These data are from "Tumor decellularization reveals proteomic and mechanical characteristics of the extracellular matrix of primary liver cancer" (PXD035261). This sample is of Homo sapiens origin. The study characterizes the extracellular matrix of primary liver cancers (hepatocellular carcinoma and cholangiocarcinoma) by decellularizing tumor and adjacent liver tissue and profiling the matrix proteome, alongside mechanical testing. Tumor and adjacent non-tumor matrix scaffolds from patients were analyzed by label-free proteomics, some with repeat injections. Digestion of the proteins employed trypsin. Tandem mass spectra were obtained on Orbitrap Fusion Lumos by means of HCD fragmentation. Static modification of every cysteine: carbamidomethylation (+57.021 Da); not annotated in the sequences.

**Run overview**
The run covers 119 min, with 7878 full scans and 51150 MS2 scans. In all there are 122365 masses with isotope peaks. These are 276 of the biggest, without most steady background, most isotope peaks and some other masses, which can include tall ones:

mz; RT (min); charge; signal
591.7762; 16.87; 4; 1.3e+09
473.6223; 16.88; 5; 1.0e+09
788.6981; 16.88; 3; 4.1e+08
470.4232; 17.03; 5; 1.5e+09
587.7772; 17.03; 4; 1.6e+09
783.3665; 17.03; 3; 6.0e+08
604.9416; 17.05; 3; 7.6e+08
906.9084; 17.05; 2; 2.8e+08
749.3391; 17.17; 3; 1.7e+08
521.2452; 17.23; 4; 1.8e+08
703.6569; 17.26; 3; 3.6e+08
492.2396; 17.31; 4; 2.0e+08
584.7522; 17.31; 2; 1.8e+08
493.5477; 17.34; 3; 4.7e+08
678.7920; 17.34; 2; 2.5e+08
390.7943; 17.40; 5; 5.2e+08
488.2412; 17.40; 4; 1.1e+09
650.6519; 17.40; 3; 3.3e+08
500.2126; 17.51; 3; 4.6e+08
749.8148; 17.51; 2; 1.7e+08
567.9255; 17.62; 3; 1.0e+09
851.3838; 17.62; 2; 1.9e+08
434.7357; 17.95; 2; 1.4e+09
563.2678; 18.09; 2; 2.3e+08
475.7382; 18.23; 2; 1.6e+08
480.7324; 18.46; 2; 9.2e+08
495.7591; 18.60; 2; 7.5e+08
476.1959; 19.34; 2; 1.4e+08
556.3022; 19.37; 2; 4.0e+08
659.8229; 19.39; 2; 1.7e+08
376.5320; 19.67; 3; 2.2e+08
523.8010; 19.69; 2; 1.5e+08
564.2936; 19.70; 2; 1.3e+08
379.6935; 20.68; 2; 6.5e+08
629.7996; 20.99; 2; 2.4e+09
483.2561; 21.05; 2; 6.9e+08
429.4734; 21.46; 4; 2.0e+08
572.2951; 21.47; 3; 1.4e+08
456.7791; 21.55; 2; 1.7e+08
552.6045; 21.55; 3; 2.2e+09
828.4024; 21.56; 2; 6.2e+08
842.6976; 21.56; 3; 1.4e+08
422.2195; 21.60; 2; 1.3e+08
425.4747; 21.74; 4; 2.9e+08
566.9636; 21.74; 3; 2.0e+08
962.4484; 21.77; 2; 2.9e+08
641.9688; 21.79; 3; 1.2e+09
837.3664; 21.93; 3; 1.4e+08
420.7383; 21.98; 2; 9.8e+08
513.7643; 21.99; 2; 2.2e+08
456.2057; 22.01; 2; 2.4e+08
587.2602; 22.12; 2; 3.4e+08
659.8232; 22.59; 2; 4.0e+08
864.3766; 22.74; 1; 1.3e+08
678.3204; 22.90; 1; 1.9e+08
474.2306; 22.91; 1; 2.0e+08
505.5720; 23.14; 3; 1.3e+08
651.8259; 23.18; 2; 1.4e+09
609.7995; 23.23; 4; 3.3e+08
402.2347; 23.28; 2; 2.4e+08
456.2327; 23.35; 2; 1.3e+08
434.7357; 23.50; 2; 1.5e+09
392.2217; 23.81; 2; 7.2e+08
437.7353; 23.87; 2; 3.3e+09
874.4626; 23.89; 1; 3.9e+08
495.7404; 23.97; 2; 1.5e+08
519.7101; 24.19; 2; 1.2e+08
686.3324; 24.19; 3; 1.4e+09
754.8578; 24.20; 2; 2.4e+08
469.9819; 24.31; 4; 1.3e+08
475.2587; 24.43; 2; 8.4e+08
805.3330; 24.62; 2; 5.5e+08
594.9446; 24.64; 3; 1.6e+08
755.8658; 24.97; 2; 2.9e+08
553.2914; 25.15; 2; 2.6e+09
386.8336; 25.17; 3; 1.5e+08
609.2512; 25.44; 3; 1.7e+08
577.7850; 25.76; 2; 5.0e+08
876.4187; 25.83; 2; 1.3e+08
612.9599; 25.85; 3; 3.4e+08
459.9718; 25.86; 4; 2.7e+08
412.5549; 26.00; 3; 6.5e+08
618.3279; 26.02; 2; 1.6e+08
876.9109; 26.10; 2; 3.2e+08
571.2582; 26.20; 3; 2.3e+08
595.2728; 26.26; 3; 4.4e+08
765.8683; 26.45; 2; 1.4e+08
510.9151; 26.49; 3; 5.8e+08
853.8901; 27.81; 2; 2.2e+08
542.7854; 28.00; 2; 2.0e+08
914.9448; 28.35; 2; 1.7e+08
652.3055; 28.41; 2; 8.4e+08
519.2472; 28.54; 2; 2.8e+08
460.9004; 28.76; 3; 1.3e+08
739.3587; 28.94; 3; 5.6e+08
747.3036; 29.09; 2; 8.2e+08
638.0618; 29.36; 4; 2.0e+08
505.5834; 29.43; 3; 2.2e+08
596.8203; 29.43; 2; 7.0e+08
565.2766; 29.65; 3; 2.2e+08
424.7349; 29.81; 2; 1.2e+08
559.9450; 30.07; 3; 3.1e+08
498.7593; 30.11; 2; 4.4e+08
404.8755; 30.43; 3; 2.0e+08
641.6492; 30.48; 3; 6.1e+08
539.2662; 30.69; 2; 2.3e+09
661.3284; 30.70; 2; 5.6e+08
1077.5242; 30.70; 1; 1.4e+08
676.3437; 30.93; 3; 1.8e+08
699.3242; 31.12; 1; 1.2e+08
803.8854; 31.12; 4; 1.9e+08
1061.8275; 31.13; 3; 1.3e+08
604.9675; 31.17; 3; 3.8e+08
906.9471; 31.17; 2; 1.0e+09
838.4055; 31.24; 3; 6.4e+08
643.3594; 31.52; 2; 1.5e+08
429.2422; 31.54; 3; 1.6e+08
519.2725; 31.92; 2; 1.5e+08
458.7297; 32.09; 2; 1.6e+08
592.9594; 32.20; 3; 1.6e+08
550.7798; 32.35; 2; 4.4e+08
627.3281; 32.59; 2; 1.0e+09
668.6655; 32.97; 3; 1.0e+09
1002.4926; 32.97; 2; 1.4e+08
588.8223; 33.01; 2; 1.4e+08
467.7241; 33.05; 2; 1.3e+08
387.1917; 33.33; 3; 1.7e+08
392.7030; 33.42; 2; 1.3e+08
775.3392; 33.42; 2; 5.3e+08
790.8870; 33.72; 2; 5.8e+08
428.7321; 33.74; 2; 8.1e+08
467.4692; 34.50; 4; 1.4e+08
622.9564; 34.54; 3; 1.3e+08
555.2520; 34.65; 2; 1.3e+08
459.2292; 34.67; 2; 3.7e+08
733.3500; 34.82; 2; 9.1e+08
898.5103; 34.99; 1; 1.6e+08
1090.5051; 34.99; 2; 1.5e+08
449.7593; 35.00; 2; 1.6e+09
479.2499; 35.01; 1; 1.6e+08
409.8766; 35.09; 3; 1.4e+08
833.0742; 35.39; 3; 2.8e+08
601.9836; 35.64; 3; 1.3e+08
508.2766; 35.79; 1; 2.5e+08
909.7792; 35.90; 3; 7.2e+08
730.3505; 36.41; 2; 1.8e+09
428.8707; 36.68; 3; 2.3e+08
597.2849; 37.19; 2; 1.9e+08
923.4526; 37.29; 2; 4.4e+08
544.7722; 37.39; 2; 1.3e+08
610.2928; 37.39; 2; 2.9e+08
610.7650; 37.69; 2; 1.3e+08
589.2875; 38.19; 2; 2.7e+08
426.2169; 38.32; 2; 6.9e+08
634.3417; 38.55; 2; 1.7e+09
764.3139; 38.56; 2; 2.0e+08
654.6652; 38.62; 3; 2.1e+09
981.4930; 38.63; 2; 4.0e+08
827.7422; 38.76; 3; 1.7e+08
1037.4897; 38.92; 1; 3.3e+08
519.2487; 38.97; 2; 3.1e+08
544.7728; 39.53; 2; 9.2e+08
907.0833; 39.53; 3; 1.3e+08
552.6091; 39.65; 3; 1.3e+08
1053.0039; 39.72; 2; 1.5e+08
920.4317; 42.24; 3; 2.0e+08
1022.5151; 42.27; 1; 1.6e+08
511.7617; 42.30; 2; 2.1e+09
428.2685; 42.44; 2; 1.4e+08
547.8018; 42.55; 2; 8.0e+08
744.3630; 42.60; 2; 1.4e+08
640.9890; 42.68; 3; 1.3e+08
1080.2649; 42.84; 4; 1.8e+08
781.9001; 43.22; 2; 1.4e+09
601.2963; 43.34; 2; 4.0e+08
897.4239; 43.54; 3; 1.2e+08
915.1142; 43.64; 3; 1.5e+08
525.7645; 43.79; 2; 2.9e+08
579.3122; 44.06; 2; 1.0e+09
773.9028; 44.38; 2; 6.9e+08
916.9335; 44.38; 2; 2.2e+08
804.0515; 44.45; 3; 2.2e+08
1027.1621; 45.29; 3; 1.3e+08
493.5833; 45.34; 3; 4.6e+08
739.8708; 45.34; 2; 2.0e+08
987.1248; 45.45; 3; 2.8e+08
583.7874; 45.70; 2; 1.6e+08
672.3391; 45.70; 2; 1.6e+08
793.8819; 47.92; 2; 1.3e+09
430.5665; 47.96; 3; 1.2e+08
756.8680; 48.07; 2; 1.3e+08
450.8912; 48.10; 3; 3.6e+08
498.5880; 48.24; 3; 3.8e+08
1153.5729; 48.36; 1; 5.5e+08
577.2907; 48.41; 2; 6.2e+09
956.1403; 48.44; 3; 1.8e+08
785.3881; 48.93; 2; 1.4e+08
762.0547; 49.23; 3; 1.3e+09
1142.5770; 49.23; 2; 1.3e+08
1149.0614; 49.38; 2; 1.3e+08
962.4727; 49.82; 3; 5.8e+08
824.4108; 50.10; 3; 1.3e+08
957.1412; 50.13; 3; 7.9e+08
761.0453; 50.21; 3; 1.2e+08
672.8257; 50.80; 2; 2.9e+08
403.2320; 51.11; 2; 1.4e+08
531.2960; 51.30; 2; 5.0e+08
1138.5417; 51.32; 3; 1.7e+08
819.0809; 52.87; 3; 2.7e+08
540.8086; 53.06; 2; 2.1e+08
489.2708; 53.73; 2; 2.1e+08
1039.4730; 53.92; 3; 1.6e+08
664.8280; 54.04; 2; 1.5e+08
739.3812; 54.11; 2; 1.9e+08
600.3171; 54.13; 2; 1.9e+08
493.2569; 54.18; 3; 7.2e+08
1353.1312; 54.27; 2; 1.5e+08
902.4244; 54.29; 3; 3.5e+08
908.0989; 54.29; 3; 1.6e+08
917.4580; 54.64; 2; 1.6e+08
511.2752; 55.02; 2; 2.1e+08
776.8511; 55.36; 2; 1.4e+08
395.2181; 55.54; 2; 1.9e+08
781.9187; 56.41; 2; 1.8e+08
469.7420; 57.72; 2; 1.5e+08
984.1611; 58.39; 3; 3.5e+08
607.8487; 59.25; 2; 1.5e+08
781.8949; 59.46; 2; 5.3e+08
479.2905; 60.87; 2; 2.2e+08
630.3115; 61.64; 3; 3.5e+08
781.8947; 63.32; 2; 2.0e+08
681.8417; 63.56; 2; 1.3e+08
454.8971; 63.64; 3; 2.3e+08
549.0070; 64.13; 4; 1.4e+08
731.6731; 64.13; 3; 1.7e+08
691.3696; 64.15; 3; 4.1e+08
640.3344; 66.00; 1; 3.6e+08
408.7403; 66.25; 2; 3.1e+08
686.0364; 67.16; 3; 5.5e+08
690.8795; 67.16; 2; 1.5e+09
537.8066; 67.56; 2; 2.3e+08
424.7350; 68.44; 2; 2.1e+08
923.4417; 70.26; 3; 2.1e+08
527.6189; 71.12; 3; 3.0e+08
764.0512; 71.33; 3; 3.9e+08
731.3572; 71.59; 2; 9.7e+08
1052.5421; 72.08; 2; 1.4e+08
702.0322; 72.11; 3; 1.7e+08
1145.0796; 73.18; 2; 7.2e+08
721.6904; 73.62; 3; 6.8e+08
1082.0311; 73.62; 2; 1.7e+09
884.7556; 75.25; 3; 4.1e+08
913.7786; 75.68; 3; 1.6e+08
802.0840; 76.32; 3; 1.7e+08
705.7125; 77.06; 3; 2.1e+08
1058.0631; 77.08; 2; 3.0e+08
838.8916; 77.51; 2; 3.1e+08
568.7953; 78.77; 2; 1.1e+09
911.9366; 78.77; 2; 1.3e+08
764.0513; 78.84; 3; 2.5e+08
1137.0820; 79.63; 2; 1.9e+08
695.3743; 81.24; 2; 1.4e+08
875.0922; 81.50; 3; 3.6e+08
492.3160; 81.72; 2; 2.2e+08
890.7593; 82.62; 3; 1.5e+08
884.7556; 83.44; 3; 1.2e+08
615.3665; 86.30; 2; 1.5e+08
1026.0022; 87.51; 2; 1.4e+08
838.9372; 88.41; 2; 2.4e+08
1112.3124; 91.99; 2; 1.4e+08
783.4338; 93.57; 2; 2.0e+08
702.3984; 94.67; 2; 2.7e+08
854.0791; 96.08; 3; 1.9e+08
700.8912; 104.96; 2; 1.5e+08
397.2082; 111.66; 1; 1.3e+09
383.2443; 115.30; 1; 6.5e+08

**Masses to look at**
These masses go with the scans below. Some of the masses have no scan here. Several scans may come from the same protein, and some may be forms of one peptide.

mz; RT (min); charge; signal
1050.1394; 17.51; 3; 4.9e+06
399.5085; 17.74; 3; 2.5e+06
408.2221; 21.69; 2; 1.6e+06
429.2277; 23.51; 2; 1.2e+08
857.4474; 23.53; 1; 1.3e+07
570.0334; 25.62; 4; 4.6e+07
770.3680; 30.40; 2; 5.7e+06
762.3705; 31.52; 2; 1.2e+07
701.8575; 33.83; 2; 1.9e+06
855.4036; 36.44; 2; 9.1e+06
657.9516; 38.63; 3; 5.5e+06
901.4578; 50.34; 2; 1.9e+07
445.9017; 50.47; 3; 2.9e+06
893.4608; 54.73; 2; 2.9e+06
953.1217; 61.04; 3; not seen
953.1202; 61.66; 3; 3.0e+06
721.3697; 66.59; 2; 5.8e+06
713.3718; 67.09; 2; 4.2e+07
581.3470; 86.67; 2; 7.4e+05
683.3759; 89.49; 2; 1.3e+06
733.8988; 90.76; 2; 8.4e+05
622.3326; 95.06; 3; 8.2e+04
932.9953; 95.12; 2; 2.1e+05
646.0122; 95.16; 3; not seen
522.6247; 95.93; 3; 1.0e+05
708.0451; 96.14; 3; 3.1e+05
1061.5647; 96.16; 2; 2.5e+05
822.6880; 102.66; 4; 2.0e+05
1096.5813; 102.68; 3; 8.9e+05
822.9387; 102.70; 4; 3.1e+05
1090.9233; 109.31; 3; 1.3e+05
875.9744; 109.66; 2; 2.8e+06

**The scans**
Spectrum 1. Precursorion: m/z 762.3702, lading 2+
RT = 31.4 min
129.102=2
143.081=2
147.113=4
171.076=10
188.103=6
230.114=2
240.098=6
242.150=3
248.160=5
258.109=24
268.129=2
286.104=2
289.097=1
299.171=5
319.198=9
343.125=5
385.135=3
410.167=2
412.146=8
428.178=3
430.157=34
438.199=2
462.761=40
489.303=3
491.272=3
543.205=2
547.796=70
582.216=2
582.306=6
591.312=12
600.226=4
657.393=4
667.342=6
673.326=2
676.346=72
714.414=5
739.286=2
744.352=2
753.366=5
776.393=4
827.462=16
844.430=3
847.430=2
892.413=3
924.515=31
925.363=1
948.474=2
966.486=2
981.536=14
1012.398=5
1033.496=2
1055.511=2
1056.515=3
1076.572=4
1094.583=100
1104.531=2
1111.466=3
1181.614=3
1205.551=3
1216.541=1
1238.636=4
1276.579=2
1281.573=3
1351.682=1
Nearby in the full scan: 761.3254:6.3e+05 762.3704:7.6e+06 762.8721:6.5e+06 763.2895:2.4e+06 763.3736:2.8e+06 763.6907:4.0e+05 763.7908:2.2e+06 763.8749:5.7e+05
Proposed sequence: GDP(+15.99)GSP(+15.99)GPP(+15.99)GPAGIATK [probable]
Explained peaks: 129.102 is y1-H2O; 143.081 is internal P(+15.99)G-CO; 147.113 is y1; 171.076 is internal P(+15.99)G; 242.150 is internal AGI; 248.160 is y2; 258.109 is a3; 268.129 is internal P(+15.99)GP; 286.104 is b3; 319.198 is y3; 343.125 is b4; 412.146 is b5-H2O; 428.178 is internal P(+15.99)GSP(+15.99)G; 430.157 is b5; 438.199 is internal P(+15.99)GPP(+15.99)G; 462.761 is y10++; 489.303 is y5; 491.272 is y11++; 543.205 is b6; 547.796 is y12++; 582.216 is b7-H2O; 582.306 is y13-H2O++; 591.312 is y13++; 600.226 is b7; 657.393 is y7; 667.342 is y15-H2O++; 676.346 is y15++; 714.414 is y8; 753.366 is precursor-H2O++; 827.462 is y9; 924.515 is y10; 981.536 is y11; 1076.572 is y12-H2O; 1094.583 is y12; 1181.614 is y13; 1205.551 is b14; 1238.636 is y14; 1276.579 is b15; 1351.682 is y15

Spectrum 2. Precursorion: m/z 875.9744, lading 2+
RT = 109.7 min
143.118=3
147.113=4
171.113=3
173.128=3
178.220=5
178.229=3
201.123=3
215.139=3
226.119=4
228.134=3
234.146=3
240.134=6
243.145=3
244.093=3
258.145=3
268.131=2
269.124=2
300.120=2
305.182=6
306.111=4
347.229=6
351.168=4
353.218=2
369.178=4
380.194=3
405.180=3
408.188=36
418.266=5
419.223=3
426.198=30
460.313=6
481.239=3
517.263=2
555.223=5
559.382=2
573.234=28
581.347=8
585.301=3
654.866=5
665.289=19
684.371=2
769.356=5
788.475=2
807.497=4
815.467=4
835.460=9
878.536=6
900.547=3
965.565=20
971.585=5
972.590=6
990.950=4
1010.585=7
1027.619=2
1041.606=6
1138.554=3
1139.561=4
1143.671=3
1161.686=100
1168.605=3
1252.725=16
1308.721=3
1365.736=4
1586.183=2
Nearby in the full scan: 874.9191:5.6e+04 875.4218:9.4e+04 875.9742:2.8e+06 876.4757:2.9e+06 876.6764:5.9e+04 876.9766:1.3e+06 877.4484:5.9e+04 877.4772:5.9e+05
Proposed sequence: QGVTGM(+15.99)PVSAFTVILSK [secure]
Explained peaks: 147.113 is y1; 173.128 is internal VT-CO; 201.123 is internal VT; 234.146 is y2; 240.134 is internal GVT-H2O; 258.145 is internal GVT; 268.131 is b3-NH3; 306.111 is internal TGM(+15.99); 347.229 is y3; 369.178 is b4-NH3; 405.180 is internal VTGM(+15.99); 426.198 is b5-NH3; 460.313 is y4; 559.382 is y5; 573.234 is b6-NH3; 581.347 is y11++; 654.866 is y12++; 769.356 is b8-NH3; 807.497 is y7; 878.536 is y8; 965.565 is y9; 1143.671 is y11-H2O; 1161.686 is y11; 1308.721 is y12; 1365.736 is y13

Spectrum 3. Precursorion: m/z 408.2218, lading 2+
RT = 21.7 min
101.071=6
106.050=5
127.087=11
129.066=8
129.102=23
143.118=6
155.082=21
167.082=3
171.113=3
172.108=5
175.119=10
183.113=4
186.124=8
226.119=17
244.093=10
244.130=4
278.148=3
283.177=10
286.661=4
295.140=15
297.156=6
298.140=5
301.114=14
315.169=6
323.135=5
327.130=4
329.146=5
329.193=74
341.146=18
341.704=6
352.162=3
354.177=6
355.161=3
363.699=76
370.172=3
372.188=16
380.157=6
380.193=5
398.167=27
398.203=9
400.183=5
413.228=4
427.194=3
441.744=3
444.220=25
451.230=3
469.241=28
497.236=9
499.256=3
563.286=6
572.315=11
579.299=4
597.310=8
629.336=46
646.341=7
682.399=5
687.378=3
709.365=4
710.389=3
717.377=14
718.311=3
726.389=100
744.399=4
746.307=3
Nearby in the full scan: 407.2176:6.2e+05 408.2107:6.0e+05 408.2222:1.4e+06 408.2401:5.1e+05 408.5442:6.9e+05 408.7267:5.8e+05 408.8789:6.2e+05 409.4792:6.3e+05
Proposed sequence: AGQRPSLS [secure]
Explained peaks: 101.071 is a2; 106.050 is y1; 129.066 is b2; 363.699 is y7-H2O++; 413.228 is b4; 579.299 is b6-H2O; 597.310 is b6; 682.399 is a7; 687.378 is y6; 710.389 is b7; 726.389 is y7-H2O; 744.399 is y7

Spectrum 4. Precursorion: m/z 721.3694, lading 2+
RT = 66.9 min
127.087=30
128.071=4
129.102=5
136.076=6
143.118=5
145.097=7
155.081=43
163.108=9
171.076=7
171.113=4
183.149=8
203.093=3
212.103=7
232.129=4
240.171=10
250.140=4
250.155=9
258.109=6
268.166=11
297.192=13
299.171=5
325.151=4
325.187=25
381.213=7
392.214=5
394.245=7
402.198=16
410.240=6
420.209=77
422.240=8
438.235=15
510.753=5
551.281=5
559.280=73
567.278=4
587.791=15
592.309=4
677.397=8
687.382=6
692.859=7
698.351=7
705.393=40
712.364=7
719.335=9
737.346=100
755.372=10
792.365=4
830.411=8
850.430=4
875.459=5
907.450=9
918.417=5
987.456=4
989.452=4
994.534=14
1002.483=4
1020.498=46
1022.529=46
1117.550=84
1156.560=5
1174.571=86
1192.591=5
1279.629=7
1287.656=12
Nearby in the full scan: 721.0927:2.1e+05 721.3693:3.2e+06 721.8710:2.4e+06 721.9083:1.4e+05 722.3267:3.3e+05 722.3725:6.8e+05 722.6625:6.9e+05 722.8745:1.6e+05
Proposed sequence: none found

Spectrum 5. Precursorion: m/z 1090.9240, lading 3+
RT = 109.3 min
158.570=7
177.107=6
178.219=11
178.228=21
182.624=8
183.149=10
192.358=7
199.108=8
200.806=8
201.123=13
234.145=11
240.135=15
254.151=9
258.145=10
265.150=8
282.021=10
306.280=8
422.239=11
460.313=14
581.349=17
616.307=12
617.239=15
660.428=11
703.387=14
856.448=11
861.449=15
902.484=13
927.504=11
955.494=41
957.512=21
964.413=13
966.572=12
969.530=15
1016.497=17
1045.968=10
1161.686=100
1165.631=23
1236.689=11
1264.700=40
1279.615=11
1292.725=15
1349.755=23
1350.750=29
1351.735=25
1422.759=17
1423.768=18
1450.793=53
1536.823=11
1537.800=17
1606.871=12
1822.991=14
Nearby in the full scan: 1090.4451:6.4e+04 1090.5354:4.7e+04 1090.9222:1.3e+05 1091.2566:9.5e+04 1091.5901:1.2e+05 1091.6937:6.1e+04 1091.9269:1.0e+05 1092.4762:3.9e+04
Relative to scan 2, the neutral mass is about 1519.82 Da heavier. The peaks in common include that scan's y2, y4, y11 and y11++.
Proposed sequence: AGQRPSLSGTPLVSANQGVTGMPVSAFTVILSK [probable]
Explained peaks: 199.108 is internal TP; 201.123 is internal SL; 234.145 is y2; 240.135 is internal LSG-H2O; 258.145 is internal LSG; 460.313 is y4; 581.349 is y11++; 660.428 is y6; 861.449 is b18++; 927.504 is a10; 955.494 is b10; 1161.686 is y11; 1165.631 is b12; 1264.700 is b13; 1292.725 is y12; 1349.755 is y13; 1350.750 is y13 isotope; 1351.735 is b14; 1422.759 is b15; 1423.768 is b15 isotope; 1450.793 is y14; 1536.823 is b16; 1606.871 is y16

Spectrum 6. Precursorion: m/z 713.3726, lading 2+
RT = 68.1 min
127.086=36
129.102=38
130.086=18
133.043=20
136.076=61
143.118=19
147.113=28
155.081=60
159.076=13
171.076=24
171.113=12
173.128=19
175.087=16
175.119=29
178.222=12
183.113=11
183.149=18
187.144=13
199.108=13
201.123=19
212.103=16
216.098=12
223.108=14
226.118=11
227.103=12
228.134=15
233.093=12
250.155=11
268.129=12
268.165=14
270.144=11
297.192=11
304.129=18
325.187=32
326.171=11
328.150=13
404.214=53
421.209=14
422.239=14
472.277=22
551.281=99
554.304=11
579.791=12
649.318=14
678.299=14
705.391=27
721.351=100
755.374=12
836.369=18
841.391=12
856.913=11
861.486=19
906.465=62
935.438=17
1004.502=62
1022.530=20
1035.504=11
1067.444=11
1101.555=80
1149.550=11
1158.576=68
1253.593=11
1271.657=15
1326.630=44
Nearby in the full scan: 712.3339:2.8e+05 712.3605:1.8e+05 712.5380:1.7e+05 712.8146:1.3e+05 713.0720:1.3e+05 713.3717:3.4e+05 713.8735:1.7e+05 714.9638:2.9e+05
Proposed sequence: GPIGPP(+15.99)GIP(+15.99)GFP(+15.99)GSK [favoured]
Explained peaks: 127.086 is a2; 129.102 is y1-H2O; 130.086 is y1-NH3; 143.118 is internal IG-CO; 147.113 is y1; 155.081 is b2; 171.076 is internal P(+15.99)G; 171.113 is internal IG; 250.155 is b3-H2O; 268.129 is internal GPP(+15.99); 268.165 is b3; 297.192 is a4; 325.187 is b4; 404.214 is y4; 422.239 is b5; 551.281 is y5; 579.791 is y12++; 705.391 is b8; 721.351 is y7; 1004.502 is y10; 1022.530 is b11; 1101.555 is y11; 1158.576 is y12; 1271.657 is y13

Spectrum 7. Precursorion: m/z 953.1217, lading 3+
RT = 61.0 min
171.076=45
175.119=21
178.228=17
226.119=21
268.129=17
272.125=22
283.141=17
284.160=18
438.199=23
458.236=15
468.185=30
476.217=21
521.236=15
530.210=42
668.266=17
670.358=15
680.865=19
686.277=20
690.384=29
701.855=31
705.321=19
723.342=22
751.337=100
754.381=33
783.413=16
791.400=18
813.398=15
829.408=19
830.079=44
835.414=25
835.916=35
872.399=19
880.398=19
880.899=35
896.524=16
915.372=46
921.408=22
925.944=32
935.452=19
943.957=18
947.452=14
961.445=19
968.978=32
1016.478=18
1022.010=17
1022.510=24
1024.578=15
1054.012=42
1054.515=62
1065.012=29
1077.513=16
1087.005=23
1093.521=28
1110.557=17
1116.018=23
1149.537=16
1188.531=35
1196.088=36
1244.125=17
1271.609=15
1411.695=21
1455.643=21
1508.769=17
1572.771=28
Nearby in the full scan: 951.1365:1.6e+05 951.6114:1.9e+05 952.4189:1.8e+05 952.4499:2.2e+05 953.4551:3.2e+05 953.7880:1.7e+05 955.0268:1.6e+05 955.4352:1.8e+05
Proposed sequence: GHSGEP(+15.99)GLP(+15.99)GPP(+15.99)GPP(+15.99)GPP(+15.99)GQAVM(+15.99)PEGFIK [outside chance]
Explained peaks: 268.129 is internal P(+15.99)GP; 284.160 is internal P(+15.99)GL; 438.199 is internal P(+15.99)GPP(+15.99)G; 468.185 is b5; 690.384 is y6; 701.855 is y13++; 723.342 is a8; 751.337 is b8; 835.414 is y16++; 835.916 is y16++ isotope; 921.408 is b10; 947.452 is precursor-NH3+++; 961.445 is b21++; 968.978 is y19++; 1022.010 is y21-CH4SO++; 1022.510 is y21-CH4SO++ isotope; 1054.012 is y21++; 1054.515 is y21++ isotope; 1110.557 is y22++; 1188.531 is b13; 1455.643 is b16; 1508.769 is y15-CH4SO; 1572.771 is y15

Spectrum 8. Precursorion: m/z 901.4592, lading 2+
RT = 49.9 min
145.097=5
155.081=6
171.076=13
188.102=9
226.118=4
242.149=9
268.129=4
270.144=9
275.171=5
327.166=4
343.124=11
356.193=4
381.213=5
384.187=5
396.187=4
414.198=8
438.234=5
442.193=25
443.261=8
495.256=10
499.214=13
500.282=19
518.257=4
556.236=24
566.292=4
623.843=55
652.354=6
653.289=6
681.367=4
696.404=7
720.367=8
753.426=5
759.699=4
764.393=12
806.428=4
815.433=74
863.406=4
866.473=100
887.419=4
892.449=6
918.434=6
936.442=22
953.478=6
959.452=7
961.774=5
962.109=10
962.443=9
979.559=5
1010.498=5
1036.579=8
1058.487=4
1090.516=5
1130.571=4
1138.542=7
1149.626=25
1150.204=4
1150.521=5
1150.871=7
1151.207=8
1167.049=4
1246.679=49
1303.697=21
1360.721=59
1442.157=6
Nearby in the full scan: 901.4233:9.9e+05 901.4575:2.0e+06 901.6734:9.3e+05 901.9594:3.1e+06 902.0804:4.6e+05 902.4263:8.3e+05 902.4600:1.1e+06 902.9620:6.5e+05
Proposed sequence: GDP(+15.99)GVGGPP(+15.99)GLP(+15.99)GPVGPAGAK [favoured]
Explained peaks: 155.081 is internal GP; 171.076 is internal P(+15.99)G; 226.118 is internal GPA; 268.129 is internal GPP(+15.99); 270.144 is internal P(+15.99)GV; 275.171 is y3; 327.166 is internal P(+15.99)GVG; 343.124 is b4; 381.213 is internal PP(+15.99)GL; 384.187 is internal P(+15.99)GVGG; 414.198 is a5; 442.193 is b5; 443.261 is y5; 499.214 is b6; 500.282 is y6; 556.236 is b7; 623.843 is y14++; 652.354 is y15++; 653.289 is b8; 696.404 is y8; 753.426 is y9; 815.433 is y19++; 866.473 is y10; 892.449 is precursor-H2O++; 918.434 is b11-H2O; 936.442 is b11; 979.559 is y11; 1036.579 is y12; 1149.626 is y13; 1246.679 is y14; 1303.697 is y15; 1360.721 is y16

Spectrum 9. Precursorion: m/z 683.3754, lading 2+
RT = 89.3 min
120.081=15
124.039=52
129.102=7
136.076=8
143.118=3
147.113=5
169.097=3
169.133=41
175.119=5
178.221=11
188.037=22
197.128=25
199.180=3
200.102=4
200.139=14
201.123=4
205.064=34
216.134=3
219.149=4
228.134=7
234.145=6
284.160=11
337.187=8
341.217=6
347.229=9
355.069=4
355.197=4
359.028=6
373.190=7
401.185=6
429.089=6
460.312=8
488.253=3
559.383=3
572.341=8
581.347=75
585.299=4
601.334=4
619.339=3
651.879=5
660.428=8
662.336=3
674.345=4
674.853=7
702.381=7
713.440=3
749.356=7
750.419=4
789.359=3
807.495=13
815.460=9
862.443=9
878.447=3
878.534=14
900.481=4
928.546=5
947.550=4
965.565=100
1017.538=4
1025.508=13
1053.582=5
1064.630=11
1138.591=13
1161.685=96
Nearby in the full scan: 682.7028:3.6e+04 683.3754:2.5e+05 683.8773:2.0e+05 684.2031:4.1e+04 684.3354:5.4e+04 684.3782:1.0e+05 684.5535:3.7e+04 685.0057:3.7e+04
Relative to scan 2, this peptide measures about 385.20 Da lighter. Recurring here: that scan's y3, y4, y5, y7, y8, y9, y11 and y11++.
Proposed sequence: GM(+15.99)PVSAFTVILSK [secure]
Explained peaks: 120.081 is F immonium; 129.102 is y1-H2O; 147.113 is y1; 169.133 is internal PV-CO; 197.128 is internal PV; 201.123 is internal TV; 205.064 is b2; 216.134 is y2-H2O; 234.145 is y2; 284.160 is internal PVS; 337.187 is b4-CH4SO; 347.229 is y3; 355.197 is internal PVSA; 373.190 is a4; 401.185 is b4; 460.312 is y4; 559.383 is y5; 572.341 is y11-H2O++; 581.347 is y11++; 660.428 is y6; 789.359 is b8-H2O; 807.495 is y7; 878.534 is y8; 947.550 is y9-H2O; 965.565 is y9; 1064.630 is y10; 1161.685 is y11

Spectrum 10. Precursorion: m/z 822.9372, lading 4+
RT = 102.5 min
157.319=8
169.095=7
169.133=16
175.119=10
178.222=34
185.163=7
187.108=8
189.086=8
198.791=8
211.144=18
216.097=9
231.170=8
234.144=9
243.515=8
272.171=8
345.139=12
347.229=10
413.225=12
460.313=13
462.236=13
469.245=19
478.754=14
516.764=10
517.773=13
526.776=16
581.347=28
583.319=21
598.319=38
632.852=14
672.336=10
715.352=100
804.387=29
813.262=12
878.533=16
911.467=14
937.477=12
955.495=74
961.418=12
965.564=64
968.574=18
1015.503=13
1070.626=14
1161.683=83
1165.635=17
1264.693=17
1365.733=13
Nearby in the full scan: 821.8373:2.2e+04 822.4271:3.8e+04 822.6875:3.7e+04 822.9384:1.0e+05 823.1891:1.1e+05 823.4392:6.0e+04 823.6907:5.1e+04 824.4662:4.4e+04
Proposed sequence: AGQRPSLSGTPLVSAN(+0.98)QGVTGM(+15.99)PVSAFTVILSK as its M+1 isotope [favoured]; or AGQRPSLSGTPLVSANQ(+0.98)GVTGM(+15.99)PVSAFTVILSK as its M+1 isotope [outside chance]
Explained peaks for the first candidate: 169.095 is internal VS-H2O; 187.108 is internal VS; 211.144 is internal PL; 234.144 is y2; 347.229 is y3; 413.225 is b4; 460.313 is y4; 469.245 is b10-H2O++; 517.773 is b11-H2O++; 526.776 is b11++; 581.347 is y11++; 583.319 is b12++; 632.852 is b13++; 878.533 is y8; 911.467 is b19++; 937.477 is b10-H2O; 955.495 is b10; 965.564 is y9; 1161.683 is y11; 1165.635 is b12; 1264.693 is b13; 1365.733 is y13

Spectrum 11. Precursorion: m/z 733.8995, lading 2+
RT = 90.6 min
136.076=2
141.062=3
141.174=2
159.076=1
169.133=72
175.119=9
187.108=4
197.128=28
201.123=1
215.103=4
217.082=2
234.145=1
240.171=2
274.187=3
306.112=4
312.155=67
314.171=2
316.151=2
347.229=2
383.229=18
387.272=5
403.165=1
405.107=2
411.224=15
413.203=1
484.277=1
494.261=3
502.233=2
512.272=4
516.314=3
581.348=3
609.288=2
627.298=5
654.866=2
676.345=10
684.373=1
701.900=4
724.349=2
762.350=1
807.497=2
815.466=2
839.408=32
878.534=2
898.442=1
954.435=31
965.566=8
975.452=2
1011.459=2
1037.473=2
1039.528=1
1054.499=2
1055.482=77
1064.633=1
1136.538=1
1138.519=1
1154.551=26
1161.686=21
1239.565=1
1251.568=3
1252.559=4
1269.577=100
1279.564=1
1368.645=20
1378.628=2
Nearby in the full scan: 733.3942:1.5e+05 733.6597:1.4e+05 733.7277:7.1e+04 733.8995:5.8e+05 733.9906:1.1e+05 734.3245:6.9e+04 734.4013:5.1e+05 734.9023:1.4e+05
Compared with scan 9, this peptide measures about 101.05 Da heavier. Shared peaks include scan 9's y2, y3, y7, y8, y9, y10, y11 and y11++. Moved by the same mass: scan 9's b2 to 306.112 (b3 here), b4 to 502.233 (b5 here).
Proposed sequence: TGM(+15.99)PVSAFTVILSK [probable]
Explained peaks: 159.076 is b2; 234.145 is y2; 306.112 is b3; 347.229 is y3; 403.165 is b4; 502.233 is b5; 581.348 is y11++; 654.866 is y12++; 701.900 is precursor-CH4SO++; 807.497 is y7; 878.534 is y8; 965.566 is y9; 1064.633 is y10; 1161.686 is y11

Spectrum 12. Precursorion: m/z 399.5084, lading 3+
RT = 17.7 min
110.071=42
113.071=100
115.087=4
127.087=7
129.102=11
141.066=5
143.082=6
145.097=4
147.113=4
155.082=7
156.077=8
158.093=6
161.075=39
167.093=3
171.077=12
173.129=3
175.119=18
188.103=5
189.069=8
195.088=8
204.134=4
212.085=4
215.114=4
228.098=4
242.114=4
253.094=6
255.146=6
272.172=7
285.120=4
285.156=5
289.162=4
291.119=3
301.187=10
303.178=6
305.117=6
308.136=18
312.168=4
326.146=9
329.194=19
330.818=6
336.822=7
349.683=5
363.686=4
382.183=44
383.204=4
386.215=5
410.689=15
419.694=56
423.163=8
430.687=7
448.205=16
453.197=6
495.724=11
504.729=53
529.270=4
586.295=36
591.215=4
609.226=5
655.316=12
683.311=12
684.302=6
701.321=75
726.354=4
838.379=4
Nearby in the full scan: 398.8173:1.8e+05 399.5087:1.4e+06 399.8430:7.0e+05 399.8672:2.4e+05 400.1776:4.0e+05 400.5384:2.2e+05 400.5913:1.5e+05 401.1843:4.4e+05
Proposed sequence: GMP(+15.99)GHN(+0.98)GEAGPR [secure]
Explained peaks: 110.071 is H immonium; 127.087 is internal GP-CO; 143.082 is internal P(+15.99)G-CO; 155.082 is internal GP; 158.093 is y1-NH3; 161.075 is a2; 167.093 is internal GH-CO; 171.077 is internal P(+15.99)G; 175.119 is y1; 189.069 is b2; 195.088 is internal GH; 253.094 is internal HN(+0.98); 255.146 is y2-NH3; 272.172 is y2; 308.136 is internal P(+15.99)GH; 312.168 is y3-NH3; 329.194 is y3; 336.822 is y10+++; 383.204 is y4-NH3; 410.689 is y8-H2O++; 419.694 is y8++; 423.163 is internal P(+15.99)GHN(+0.98); 448.205 is y9++; 495.724 is y10-H2O++; 504.729 is y10++; 529.270 is y5; 586.295 is y6; 609.226 is internal P(+15.99)GHN(+0.98)GE; 683.311 is y7-H2O; 684.302 is y7-NH3; 701.321 is y7; 838.379 is y8

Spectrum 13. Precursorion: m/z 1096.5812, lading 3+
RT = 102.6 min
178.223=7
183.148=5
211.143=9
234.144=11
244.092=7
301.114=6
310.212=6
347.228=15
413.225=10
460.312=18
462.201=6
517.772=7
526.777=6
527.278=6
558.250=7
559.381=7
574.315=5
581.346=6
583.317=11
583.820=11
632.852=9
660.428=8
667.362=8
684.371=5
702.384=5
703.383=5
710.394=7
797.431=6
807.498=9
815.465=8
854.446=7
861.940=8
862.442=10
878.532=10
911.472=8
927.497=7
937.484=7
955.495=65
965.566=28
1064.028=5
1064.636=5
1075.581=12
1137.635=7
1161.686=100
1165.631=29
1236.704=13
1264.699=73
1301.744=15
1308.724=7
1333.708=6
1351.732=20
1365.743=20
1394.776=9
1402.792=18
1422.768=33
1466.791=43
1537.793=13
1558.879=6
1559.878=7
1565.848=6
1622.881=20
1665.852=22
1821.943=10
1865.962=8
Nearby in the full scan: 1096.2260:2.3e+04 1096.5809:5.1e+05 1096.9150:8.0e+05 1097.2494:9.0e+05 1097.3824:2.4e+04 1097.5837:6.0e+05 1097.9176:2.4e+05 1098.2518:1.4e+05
Compared with scan 5, the neutral mass is about 16.97 Da heavier. Recurring here: scan 5's b13, b14, b15, y2, y4, y6, y11 and y11++.
Proposed sequence: AGQRPSLSGTPLVSAN(+0.98)QGVTGM(+15.99)PVSAFTVILSK [probable]
Explained peaks: 183.148 is internal PL-CO; 211.143 is internal PL; 234.144 is y2; 244.092 is internal N(+0.98)Q; 301.114 is internal N(+0.98)QG; 310.212 is internal PLV; 347.228 is y3; 413.225 is b4; 460.312 is y4; 517.772 is b11-H2O++; 526.777 is b11++; 527.278 is b11++ isotope; 559.381 is y5; 574.315 is b12-H2O++; 581.346 is y11++; 583.317 is b12++; 583.820 is b12++ isotope; 632.852 is b13++; 660.428 is y6; 667.362 is b14-H2O++; 710.394 is b7; 797.431 is b8; 807.498 is y7; 854.446 is b9; 861.940 is b18++; 862.442 is b18++ isotope; 878.532 is y8; 911.472 is b19++; 927.497 is a10; 937.484 is b10-H2O; 955.495 is b10; 965.566 is y9; 1064.028 is b22++; 1064.636 is y10; 1137.635 is a12; 1161.686 is y11; 1165.631 is b12; 1236.704 is a13; 1264.699 is b13; 1301.744 is y13-CH4SO; 1308.724 is y12; 1351.732 is b14; 1365.743 is y13; 1394.776 is a15; 1402.792 is y14-CH4SO; 1422.768 is b15; 1466.791 is y14; 1537.793 is b16; 1558.879 is y16-CH4SO; 1559.878 is y16-CH4SO isotope; 1565.848 is y15; 1622.881 is y16; 1665.852 is b17; 1821.943 is b19; 1865.962 is y18

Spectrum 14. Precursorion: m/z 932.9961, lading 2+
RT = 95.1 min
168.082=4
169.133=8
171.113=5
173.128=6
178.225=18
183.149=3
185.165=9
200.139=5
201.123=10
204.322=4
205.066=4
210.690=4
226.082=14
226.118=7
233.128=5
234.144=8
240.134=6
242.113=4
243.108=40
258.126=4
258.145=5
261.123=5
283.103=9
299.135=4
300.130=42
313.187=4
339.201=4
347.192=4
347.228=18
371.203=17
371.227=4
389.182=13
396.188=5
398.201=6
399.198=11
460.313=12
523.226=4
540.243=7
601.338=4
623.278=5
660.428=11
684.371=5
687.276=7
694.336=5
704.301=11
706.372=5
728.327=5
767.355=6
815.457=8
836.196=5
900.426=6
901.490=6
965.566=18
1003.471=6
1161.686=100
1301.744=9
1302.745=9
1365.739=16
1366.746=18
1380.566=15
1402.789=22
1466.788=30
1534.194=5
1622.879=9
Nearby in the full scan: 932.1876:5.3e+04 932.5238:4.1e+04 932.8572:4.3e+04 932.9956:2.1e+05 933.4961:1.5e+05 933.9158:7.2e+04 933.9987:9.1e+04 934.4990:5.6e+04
Relative to scan 2, the neutral mass is about 114.04 Da heavier. Recurring here: scan 2's y2, y3, y4, y9, y11 and y13.
Proposed sequence: NQGVTGM(+15.99)PVSAFTVILSK [secure]
Explained peaks: 173.128 is internal VT-CO; 201.123 is internal VT; 205.066 is internal GM(+15.99); 226.082 is b2-NH3; 234.144 is y2; 240.134 is internal GVT-H2O; 243.108 is b2; 258.145 is internal GVT; 283.103 is b3-NH3; 300.130 is b3; 347.228 is y3; 371.203 is a4; 399.198 is b4; 460.313 is y4; 540.243 is b6-NH3; 660.428 is y6; 687.276 is b7-NH3; 704.301 is b7; 900.426 is b9; 965.566 is y9; 1161.686 is y11; 1301.744 is y13-CH4SO; 1302.745 is y13-CH4SO isotope; 1365.739 is y13; 1366.746 is y13 isotope; 1402.789 is y14-CH4SO; 1466.788 is y14; 1622.879 is y16

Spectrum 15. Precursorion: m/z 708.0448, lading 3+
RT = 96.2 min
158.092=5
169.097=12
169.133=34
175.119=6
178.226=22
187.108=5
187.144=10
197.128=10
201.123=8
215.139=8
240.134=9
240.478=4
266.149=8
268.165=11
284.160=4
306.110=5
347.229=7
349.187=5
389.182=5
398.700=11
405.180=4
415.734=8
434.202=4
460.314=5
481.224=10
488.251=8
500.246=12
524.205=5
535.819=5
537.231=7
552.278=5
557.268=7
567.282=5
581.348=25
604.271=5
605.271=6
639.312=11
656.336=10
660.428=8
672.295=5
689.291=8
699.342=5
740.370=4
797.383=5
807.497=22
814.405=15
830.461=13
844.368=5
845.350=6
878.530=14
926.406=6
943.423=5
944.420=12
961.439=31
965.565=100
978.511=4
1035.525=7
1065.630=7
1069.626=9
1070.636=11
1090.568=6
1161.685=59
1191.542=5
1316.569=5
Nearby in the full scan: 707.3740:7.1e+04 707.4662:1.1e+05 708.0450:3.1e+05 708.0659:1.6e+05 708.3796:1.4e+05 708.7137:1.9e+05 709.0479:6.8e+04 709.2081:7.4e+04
Against scan 14, the neutral mass is about 257.13 Da heavier. Shared peaks include that scan's y3, y4, y6, y9 and y11. Shifted by that mass: scan 14's b2 to 500.246 (b5 here), b3 to 557.268 (b6 here), b4 to 656.336 (b7 here), b7 to 961.439 (b10 here).
Proposed sequence: VSANQGVTGM(+15.99)PVSAFTVILSK [secure]
Explained peaks: 169.097 is b2-H2O; 169.133 is internal PV-CO; 187.108 is b2; 197.128 is internal PV; 201.123 is internal VT; 240.134 is b3-H2O; 266.149 is internal PVS-H2O; 284.160 is internal PVS; 306.110 is internal TGM(+15.99); 347.229 is y3; 405.180 is internal VTGM(+15.99); 460.314 is y4; 500.246 is b5; 557.268 is b6; 581.348 is y11++; 639.312 is b7-NH3; 656.336 is b7; 660.428 is y6; 797.383 is b9-NH3; 807.497 is y7; 814.405 is b9; 878.530 is y8; 943.423 is b10-H2O; 944.420 is b10-NH3; 961.439 is b10; 965.565 is y9; 1161.685 is y11

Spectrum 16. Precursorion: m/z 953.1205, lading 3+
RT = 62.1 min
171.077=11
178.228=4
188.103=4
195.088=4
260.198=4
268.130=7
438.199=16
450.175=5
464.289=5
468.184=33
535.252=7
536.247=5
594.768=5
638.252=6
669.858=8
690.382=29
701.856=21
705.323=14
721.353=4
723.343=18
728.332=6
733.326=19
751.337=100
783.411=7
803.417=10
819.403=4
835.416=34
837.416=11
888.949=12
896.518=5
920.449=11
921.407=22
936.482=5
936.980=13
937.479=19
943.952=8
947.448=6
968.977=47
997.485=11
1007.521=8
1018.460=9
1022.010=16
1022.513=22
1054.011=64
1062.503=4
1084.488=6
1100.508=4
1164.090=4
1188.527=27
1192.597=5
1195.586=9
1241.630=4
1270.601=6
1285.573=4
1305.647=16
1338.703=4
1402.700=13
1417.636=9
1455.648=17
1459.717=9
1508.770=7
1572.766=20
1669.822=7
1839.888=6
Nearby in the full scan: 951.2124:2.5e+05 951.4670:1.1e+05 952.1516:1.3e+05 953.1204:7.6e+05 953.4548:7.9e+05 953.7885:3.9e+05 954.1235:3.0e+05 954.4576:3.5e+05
Proposed sequence: GHSGEP(+15.99)GLP(+15.99)GPP(+15.99)GPP(+15.99)GPP(+15.99)GQAVM(+15.99)PEGFIK [favoured]
Explained peaks: 171.077 is internal P(+15.99)G; 195.088 is b2; 260.198 is y2; 268.130 is internal P(+15.99)GP; 438.199 is internal P(+15.99)GPP(+15.99)G; 450.175 is b5-H2O; 464.289 is y4; 468.184 is b5; 535.252 is internal P(+15.99)GPP(+15.99)GP; 594.768 is b13++; 638.252 is b7; 669.858 is y13-CH4SO++; 690.382 is y6; 701.856 is y13++; 721.353 is y14-H2O++; 723.343 is a8; 728.332 is b16++; 733.326 is b8-H2O; 751.337 is b8; 803.417 is y16-CH4SO++; 819.403 is y7-H2O; 835.416 is y16++; 837.416 is y7; 920.449 is y18++; 921.407 is b10; 936.482 is y8; 936.980 is y19-CH4SO++; 937.479 is y19-CH4SO++ isotope; 947.448 is precursor-NH3+++; 968.977 is y19++; 997.485 is y20++; 1007.521 is y9; 1018.460 is b11; 1022.010 is y21-CH4SO++; 1022.513 is y21-CH4SO++ isotope; 1054.011 is y21++; 1084.488 is b23++; 1188.527 is b13; 1192.597 is y11; 1195.586 is y24++; 1285.573 is b14; 1305.647 is y12; 1338.703 is y13-CH4SO; 1402.700 is y13; 1455.648 is b16; 1459.717 is y14; 1508.770 is y15-CH4SO; 1572.766 is y15; 1669.822 is y16; 1839.888 is y18

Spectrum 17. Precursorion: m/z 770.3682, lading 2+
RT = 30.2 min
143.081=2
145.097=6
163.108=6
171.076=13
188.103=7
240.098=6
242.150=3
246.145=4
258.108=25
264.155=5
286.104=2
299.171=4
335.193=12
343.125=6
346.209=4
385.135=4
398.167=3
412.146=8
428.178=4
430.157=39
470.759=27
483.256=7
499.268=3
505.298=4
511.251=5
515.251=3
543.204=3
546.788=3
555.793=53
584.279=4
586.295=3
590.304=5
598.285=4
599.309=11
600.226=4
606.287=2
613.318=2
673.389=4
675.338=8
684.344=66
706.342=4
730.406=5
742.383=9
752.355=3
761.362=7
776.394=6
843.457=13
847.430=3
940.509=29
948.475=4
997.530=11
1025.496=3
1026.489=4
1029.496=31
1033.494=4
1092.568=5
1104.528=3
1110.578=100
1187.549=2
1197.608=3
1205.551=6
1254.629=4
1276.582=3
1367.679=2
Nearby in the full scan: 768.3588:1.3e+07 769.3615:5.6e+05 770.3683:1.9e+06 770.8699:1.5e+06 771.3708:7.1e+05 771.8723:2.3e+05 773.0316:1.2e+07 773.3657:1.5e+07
Proposed sequence: not identified

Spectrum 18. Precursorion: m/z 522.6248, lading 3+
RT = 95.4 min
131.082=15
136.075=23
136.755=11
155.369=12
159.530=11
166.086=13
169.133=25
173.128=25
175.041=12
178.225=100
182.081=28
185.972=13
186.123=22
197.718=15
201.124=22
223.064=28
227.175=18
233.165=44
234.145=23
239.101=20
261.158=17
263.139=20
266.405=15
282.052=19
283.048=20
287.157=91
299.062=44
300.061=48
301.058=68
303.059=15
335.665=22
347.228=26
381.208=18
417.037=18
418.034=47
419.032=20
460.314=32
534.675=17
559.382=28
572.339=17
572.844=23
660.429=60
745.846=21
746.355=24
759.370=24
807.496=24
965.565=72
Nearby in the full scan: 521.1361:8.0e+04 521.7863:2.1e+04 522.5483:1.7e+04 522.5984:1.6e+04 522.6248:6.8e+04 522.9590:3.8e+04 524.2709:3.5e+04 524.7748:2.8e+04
Compared with scan 11, the neutral mass is about 99.07 Da heavier. Shared peaks include that scan's y2, y3, y7 and y9.
Proposed sequence: VTGM(+15.99)PVSAFTVILSK [favoured]; or VTGMP(+15.99)VSAFTVILSK [outside chance]
The site of the modification is ambiguous.
Explained peaks for the first candidate: 173.128 is a2; 201.124 is b2; 234.145 is y2; 347.228 is y3; 460.314 is y4; 559.382 is y5; 572.339 is y11-H2O++; 572.844 is y11-H2O++ isotope; 660.429 is y6; 759.370 is b8; 807.496 is y7; 965.565 is y9

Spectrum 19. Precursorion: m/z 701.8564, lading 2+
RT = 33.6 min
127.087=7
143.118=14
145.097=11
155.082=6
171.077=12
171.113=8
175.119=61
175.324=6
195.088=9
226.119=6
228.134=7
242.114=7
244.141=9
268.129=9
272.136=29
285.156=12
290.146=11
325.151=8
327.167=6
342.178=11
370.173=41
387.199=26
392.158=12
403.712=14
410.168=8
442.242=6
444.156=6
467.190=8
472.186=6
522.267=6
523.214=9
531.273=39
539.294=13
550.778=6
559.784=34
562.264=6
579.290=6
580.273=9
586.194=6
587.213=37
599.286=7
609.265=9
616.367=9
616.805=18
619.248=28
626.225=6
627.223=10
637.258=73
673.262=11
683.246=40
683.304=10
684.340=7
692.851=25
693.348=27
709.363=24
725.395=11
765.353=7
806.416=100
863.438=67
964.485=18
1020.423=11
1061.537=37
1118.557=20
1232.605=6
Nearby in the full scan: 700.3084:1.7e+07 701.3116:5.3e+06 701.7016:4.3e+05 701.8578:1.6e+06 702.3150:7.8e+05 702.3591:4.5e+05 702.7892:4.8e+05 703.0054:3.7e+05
Proposed sequence: GLNGPTGPP(+15.99)GPP(+15.99)GPR [favoured]
Explained peaks: 127.087 is internal GP-CO; 143.118 is a2; 155.082 is internal GP; 171.077 is internal P(+15.99)G; 171.113 is b2; 175.119 is y1; 228.134 is internal LN; 268.129 is b3-NH3; 285.156 is b3; 325.151 is b4-NH3; 342.178 is b4; 370.173 is internal NGPT; 403.712 is y8++; 442.242 is y4; 522.267 is b6-H2O; 531.273 is y11++; 539.294 is y5; 550.778 is y12-H2O++; 559.784 is y12++; 579.290 is b7-H2O; 580.273 is b7-NH3; 616.805 is y13++; 692.851 is precursor-H2O++; 693.348 is precursor-NH3++; 709.363 is y7; 806.416 is y8; 863.438 is y9; 964.485 is y10; 1061.537 is y11; 1118.557 is y12; 1232.605 is y13

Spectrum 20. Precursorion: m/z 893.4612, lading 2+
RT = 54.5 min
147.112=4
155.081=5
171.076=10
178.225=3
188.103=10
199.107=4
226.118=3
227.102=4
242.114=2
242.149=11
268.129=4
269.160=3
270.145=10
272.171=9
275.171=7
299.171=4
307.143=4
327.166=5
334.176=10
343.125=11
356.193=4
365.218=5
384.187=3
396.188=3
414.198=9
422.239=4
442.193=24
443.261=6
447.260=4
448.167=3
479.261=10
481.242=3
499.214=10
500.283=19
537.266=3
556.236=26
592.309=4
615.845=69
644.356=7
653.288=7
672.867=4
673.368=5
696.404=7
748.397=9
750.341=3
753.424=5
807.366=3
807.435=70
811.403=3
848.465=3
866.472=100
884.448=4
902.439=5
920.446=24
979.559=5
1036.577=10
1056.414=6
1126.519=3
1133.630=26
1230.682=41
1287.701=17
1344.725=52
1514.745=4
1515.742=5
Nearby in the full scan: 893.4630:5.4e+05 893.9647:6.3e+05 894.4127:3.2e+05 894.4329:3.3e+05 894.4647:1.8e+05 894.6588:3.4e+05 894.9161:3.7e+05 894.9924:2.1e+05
Proposed sequence: GDP(+15.99)GVGGPPGLP(+15.99)GPVGPAGAK [favoured]
Explained peaks: 147.112 is y1; 155.081 is internal GP; 171.076 is internal P(+15.99)G; 226.118 is internal GPA; 268.129 is internal P(+15.99)GP; 270.145 is internal P(+15.99)GV; 275.171 is y3; 327.166 is internal P(+15.99)GVG; 343.125 is b4; 365.218 is internal PPGL; 384.187 is internal P(+15.99)GVGG; 414.198 is a5; 422.239 is internal PVGPA; 442.193 is b5; 443.261 is y5; 479.261 is internal PVGPAG; 481.242 is internal P(+15.99)GVGGP; 499.214 is b6; 500.283 is y6; 556.236 is b7; 615.845 is y14++; 644.356 is y15++; 653.288 is b8; 672.867 is y16++; 673.368 is y16++ isotope; 696.404 is y8; 750.341 is b9; 753.424 is y9; 807.366 is b10; 807.435 is y19++; 866.472 is y10; 884.448 is precursor-H2O++; 902.439 is b11-H2O; 920.446 is b11; 979.559 is y11; 1036.577 is y12; 1133.630 is y13; 1230.682 is y14; 1287.701 is y15; 1344.725 is y16

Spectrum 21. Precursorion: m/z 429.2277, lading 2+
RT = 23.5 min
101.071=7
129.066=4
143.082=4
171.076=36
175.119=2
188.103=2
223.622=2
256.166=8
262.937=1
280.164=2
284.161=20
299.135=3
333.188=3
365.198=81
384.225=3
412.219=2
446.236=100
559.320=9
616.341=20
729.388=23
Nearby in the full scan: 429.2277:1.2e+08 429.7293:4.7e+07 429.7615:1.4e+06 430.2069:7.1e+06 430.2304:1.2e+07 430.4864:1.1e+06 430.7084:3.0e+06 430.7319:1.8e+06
Proposed sequence: GAP(+15.99)GIP(+15.99)GTR [probable]
Explained peaks: 101.071 is a2; 129.066 is b2; 143.082 is internal P(+15.99)G-CO; 171.076 is internal P(+15.99)G; 175.119 is y1; 223.622 is y4++; 280.164 is y5++; 284.161 is internal P(+15.99)GI; 299.135 is b4; 333.188 is y3; 365.198 is y7++; 384.225 is a5; 412.219 is b5; 446.236 is y4; 559.320 is y5; 616.341 is y6; 729.388 is y7

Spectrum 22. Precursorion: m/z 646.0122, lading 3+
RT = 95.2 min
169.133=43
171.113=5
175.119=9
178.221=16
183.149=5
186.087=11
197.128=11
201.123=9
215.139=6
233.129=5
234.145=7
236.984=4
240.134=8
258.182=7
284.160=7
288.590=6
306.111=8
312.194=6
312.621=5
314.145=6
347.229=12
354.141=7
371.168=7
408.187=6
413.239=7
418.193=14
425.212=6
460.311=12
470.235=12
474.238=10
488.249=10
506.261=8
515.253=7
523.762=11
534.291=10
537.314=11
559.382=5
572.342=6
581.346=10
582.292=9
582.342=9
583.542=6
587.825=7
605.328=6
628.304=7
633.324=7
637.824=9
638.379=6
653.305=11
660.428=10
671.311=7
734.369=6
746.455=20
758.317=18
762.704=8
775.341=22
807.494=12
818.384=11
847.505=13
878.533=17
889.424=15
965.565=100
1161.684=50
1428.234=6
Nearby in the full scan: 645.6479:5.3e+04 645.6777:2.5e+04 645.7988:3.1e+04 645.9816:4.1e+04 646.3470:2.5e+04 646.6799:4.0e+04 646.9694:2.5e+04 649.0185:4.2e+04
Compared with scan 14, this peptide measures about 71.04 Da heavier. Shared peaks include scan 14's y2, y3, y4, y6, y9 and y11. Shifted by that mass: that scan's b2 to 314.145 (b3 here), b3 to 371.168 (b4 here), b4 to 470.235 (b5 here), b7 to 775.341 (b8 here).
Proposed sequence: ANQGVTGM(+15.99)PVSAFTVILSK [secure]
Explained peaks: 169.133 is internal PV-CO; 186.087 is b2; 197.128 is internal PV; 201.123 is internal VT; 234.145 is y2; 284.160 is internal PVS; 306.111 is internal TGM(+15.99); 314.145 is b3; 347.229 is y3; 354.141 is b4-NH3; 371.168 is b4; 460.311 is y4; 470.235 is b5; 559.382 is y5; 572.342 is y11-H2O++; 581.346 is y11++; 628.304 is b7; 660.428 is y6; 758.317 is b8-NH3; 775.341 is b8; 807.494 is y7; 878.533 is y8; 965.565 is y9; 1161.684 is y11

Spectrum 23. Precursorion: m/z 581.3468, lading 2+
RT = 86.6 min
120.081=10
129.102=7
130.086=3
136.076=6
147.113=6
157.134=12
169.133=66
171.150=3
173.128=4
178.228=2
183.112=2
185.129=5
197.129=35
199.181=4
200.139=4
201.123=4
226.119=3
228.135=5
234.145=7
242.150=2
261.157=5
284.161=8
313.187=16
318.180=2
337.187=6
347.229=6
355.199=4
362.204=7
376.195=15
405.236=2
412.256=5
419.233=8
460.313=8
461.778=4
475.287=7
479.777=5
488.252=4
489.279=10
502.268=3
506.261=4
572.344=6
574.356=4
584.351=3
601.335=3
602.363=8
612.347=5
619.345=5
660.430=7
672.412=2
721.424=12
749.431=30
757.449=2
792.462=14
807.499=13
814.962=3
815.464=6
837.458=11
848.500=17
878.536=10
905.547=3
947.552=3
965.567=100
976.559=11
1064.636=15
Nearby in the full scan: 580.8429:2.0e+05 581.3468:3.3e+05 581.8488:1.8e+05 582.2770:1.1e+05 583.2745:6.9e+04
Against scan 5, this peptide measures about 2109.07 Da lighter. Recurring here: scan 5's y2, y4 and y6.
Proposed sequence: PVSAFTVILSK [secure]
Explained peaks: 120.081 is F immonium; 129.102 is y1-H2O; 130.086 is y1-NH3; 147.113 is y1; 169.133 is a2; 173.128 is internal TV-CO; 183.112 is internal TV-H2O; 197.129 is b2; 201.123 is internal TV; 234.145 is y2; 284.161 is b3; 337.187 is b4-H2O; 347.229 is y3; 355.199 is b4; 460.313 is y4; 502.268 is b5; 572.344 is precursor-H2O++; 660.430 is y6; 807.499 is y7; 815.464 is b8; 878.536 is y8; 947.552 is y9-H2O; 965.567 is y9; 1064.636 is y10

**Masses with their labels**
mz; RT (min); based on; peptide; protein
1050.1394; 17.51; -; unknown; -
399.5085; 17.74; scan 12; GMP(+15.99)GHN(+0.98)GEAGPR; COL10A1
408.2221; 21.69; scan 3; AGQRPSLS; COL10A1
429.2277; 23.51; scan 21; GAP(+15.99)GIP(+15.99)GTR; COL10A1
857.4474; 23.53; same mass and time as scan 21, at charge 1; GAP(+15.99)GIP(+15.99)GTR; COL10A1
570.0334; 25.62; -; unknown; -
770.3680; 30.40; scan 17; unknown; -
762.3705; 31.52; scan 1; GDP(+15.99)GSP(+15.99)GPP(+15.99)GPAGIATK; COL10A1
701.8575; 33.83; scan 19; GLNGPTGPP(+15.99)GPP(+15.99)GPR (uncertain); COL10A1, if the peptide is right
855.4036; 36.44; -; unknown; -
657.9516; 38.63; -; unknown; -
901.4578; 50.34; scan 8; GDP(+15.99)GVGGPP(+15.99)GLP(+15.99)GPVGPAGAK (uncertain); COL10A1, if the peptide is right
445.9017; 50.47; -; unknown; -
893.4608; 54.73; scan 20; GDP(+15.99)GVGGPPGLP(+15.99)GPVGPAGAK (uncertain); COL10A1, if the peptide is right
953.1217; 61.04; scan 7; GHSGEP(+15.99)GLP(+15.99)GPP(+15.99)GPP(+15.99)GPP(+15.99)GQAVM(+15.99)PEGFIK (only a guess); COL10A1, if the peptide is right
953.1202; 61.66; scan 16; GHSGEP(+15.99)GLP(+15.99)GPP(+15.99)GPP(+15.99)GPP(+15.99)GQAVM(+15.99)PEGFIK (uncertain); COL10A1, if the peptide is right
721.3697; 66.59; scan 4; unknown; -
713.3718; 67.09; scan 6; GPIGPP(+15.99)GIP(+15.99)GFP(+15.99)GSK (uncertain); COL10A1, if the peptide is right
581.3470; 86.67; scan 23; PVSAFTVILSK; COL10A1
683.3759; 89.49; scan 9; GM(+15.99)PVSAFTVILSK; COL10A1
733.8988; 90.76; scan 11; TGM(+15.99)PVSAFTVILSK; COL10A1
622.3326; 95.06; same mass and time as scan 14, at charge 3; NQGVTGM(+15.99)PVSAFTVILSK; COL10A1
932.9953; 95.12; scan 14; NQGVTGM(+15.99)PVSAFTVILSK; COL10A1
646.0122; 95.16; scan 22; ANQGVTGM(+15.99)PVSAFTVILSK; COL10A1
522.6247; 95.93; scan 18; VTGM(+15.99)PVSAFTVILSK (site uncertain); COL10A1
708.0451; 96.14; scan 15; VSANQGVTGM(+15.99)PVSAFTVILSK; COL10A1
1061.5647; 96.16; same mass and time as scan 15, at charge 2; VSANQGVTGM(+15.99)PVSAFTVILSK; COL10A1
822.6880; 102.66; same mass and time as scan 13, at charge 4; AGQRPSLSGTPLVSAN(+0.98)QGVTGM(+15.99)PVSAFTVILSK; COL10A1
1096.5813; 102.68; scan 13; AGQRPSLSGTPLVSAN(+0.98)QGVTGM(+15.99)PVSAFTVILSK; COL10A1
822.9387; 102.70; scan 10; AGQRPSLSGTPLVSAN(+0.98)QGVTGM(+15.99)PVSAFTVILSK as its M+1 isotope (uncertain); COL10A1
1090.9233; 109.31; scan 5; AGQRPSLSGTPLVSANQGVTGMPVSAFTVILSK; COL10A1
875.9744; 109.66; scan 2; QGVTGM(+15.99)PVSAFTVILSK; COL10A1

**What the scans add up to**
- Scans 1, 2, 3, 5, 9, 10, 11, 12, 13, 14, 15, 18, 21, 22 and 23: 13 peptides of Collagen alpha-1(X) chain (COL10A1, Q03692). These scans cover residues 431-451, 467-483 and 528-560 of its 680 residues. Scans 6, 7, 8, 16, 19 and 20 may belong here too.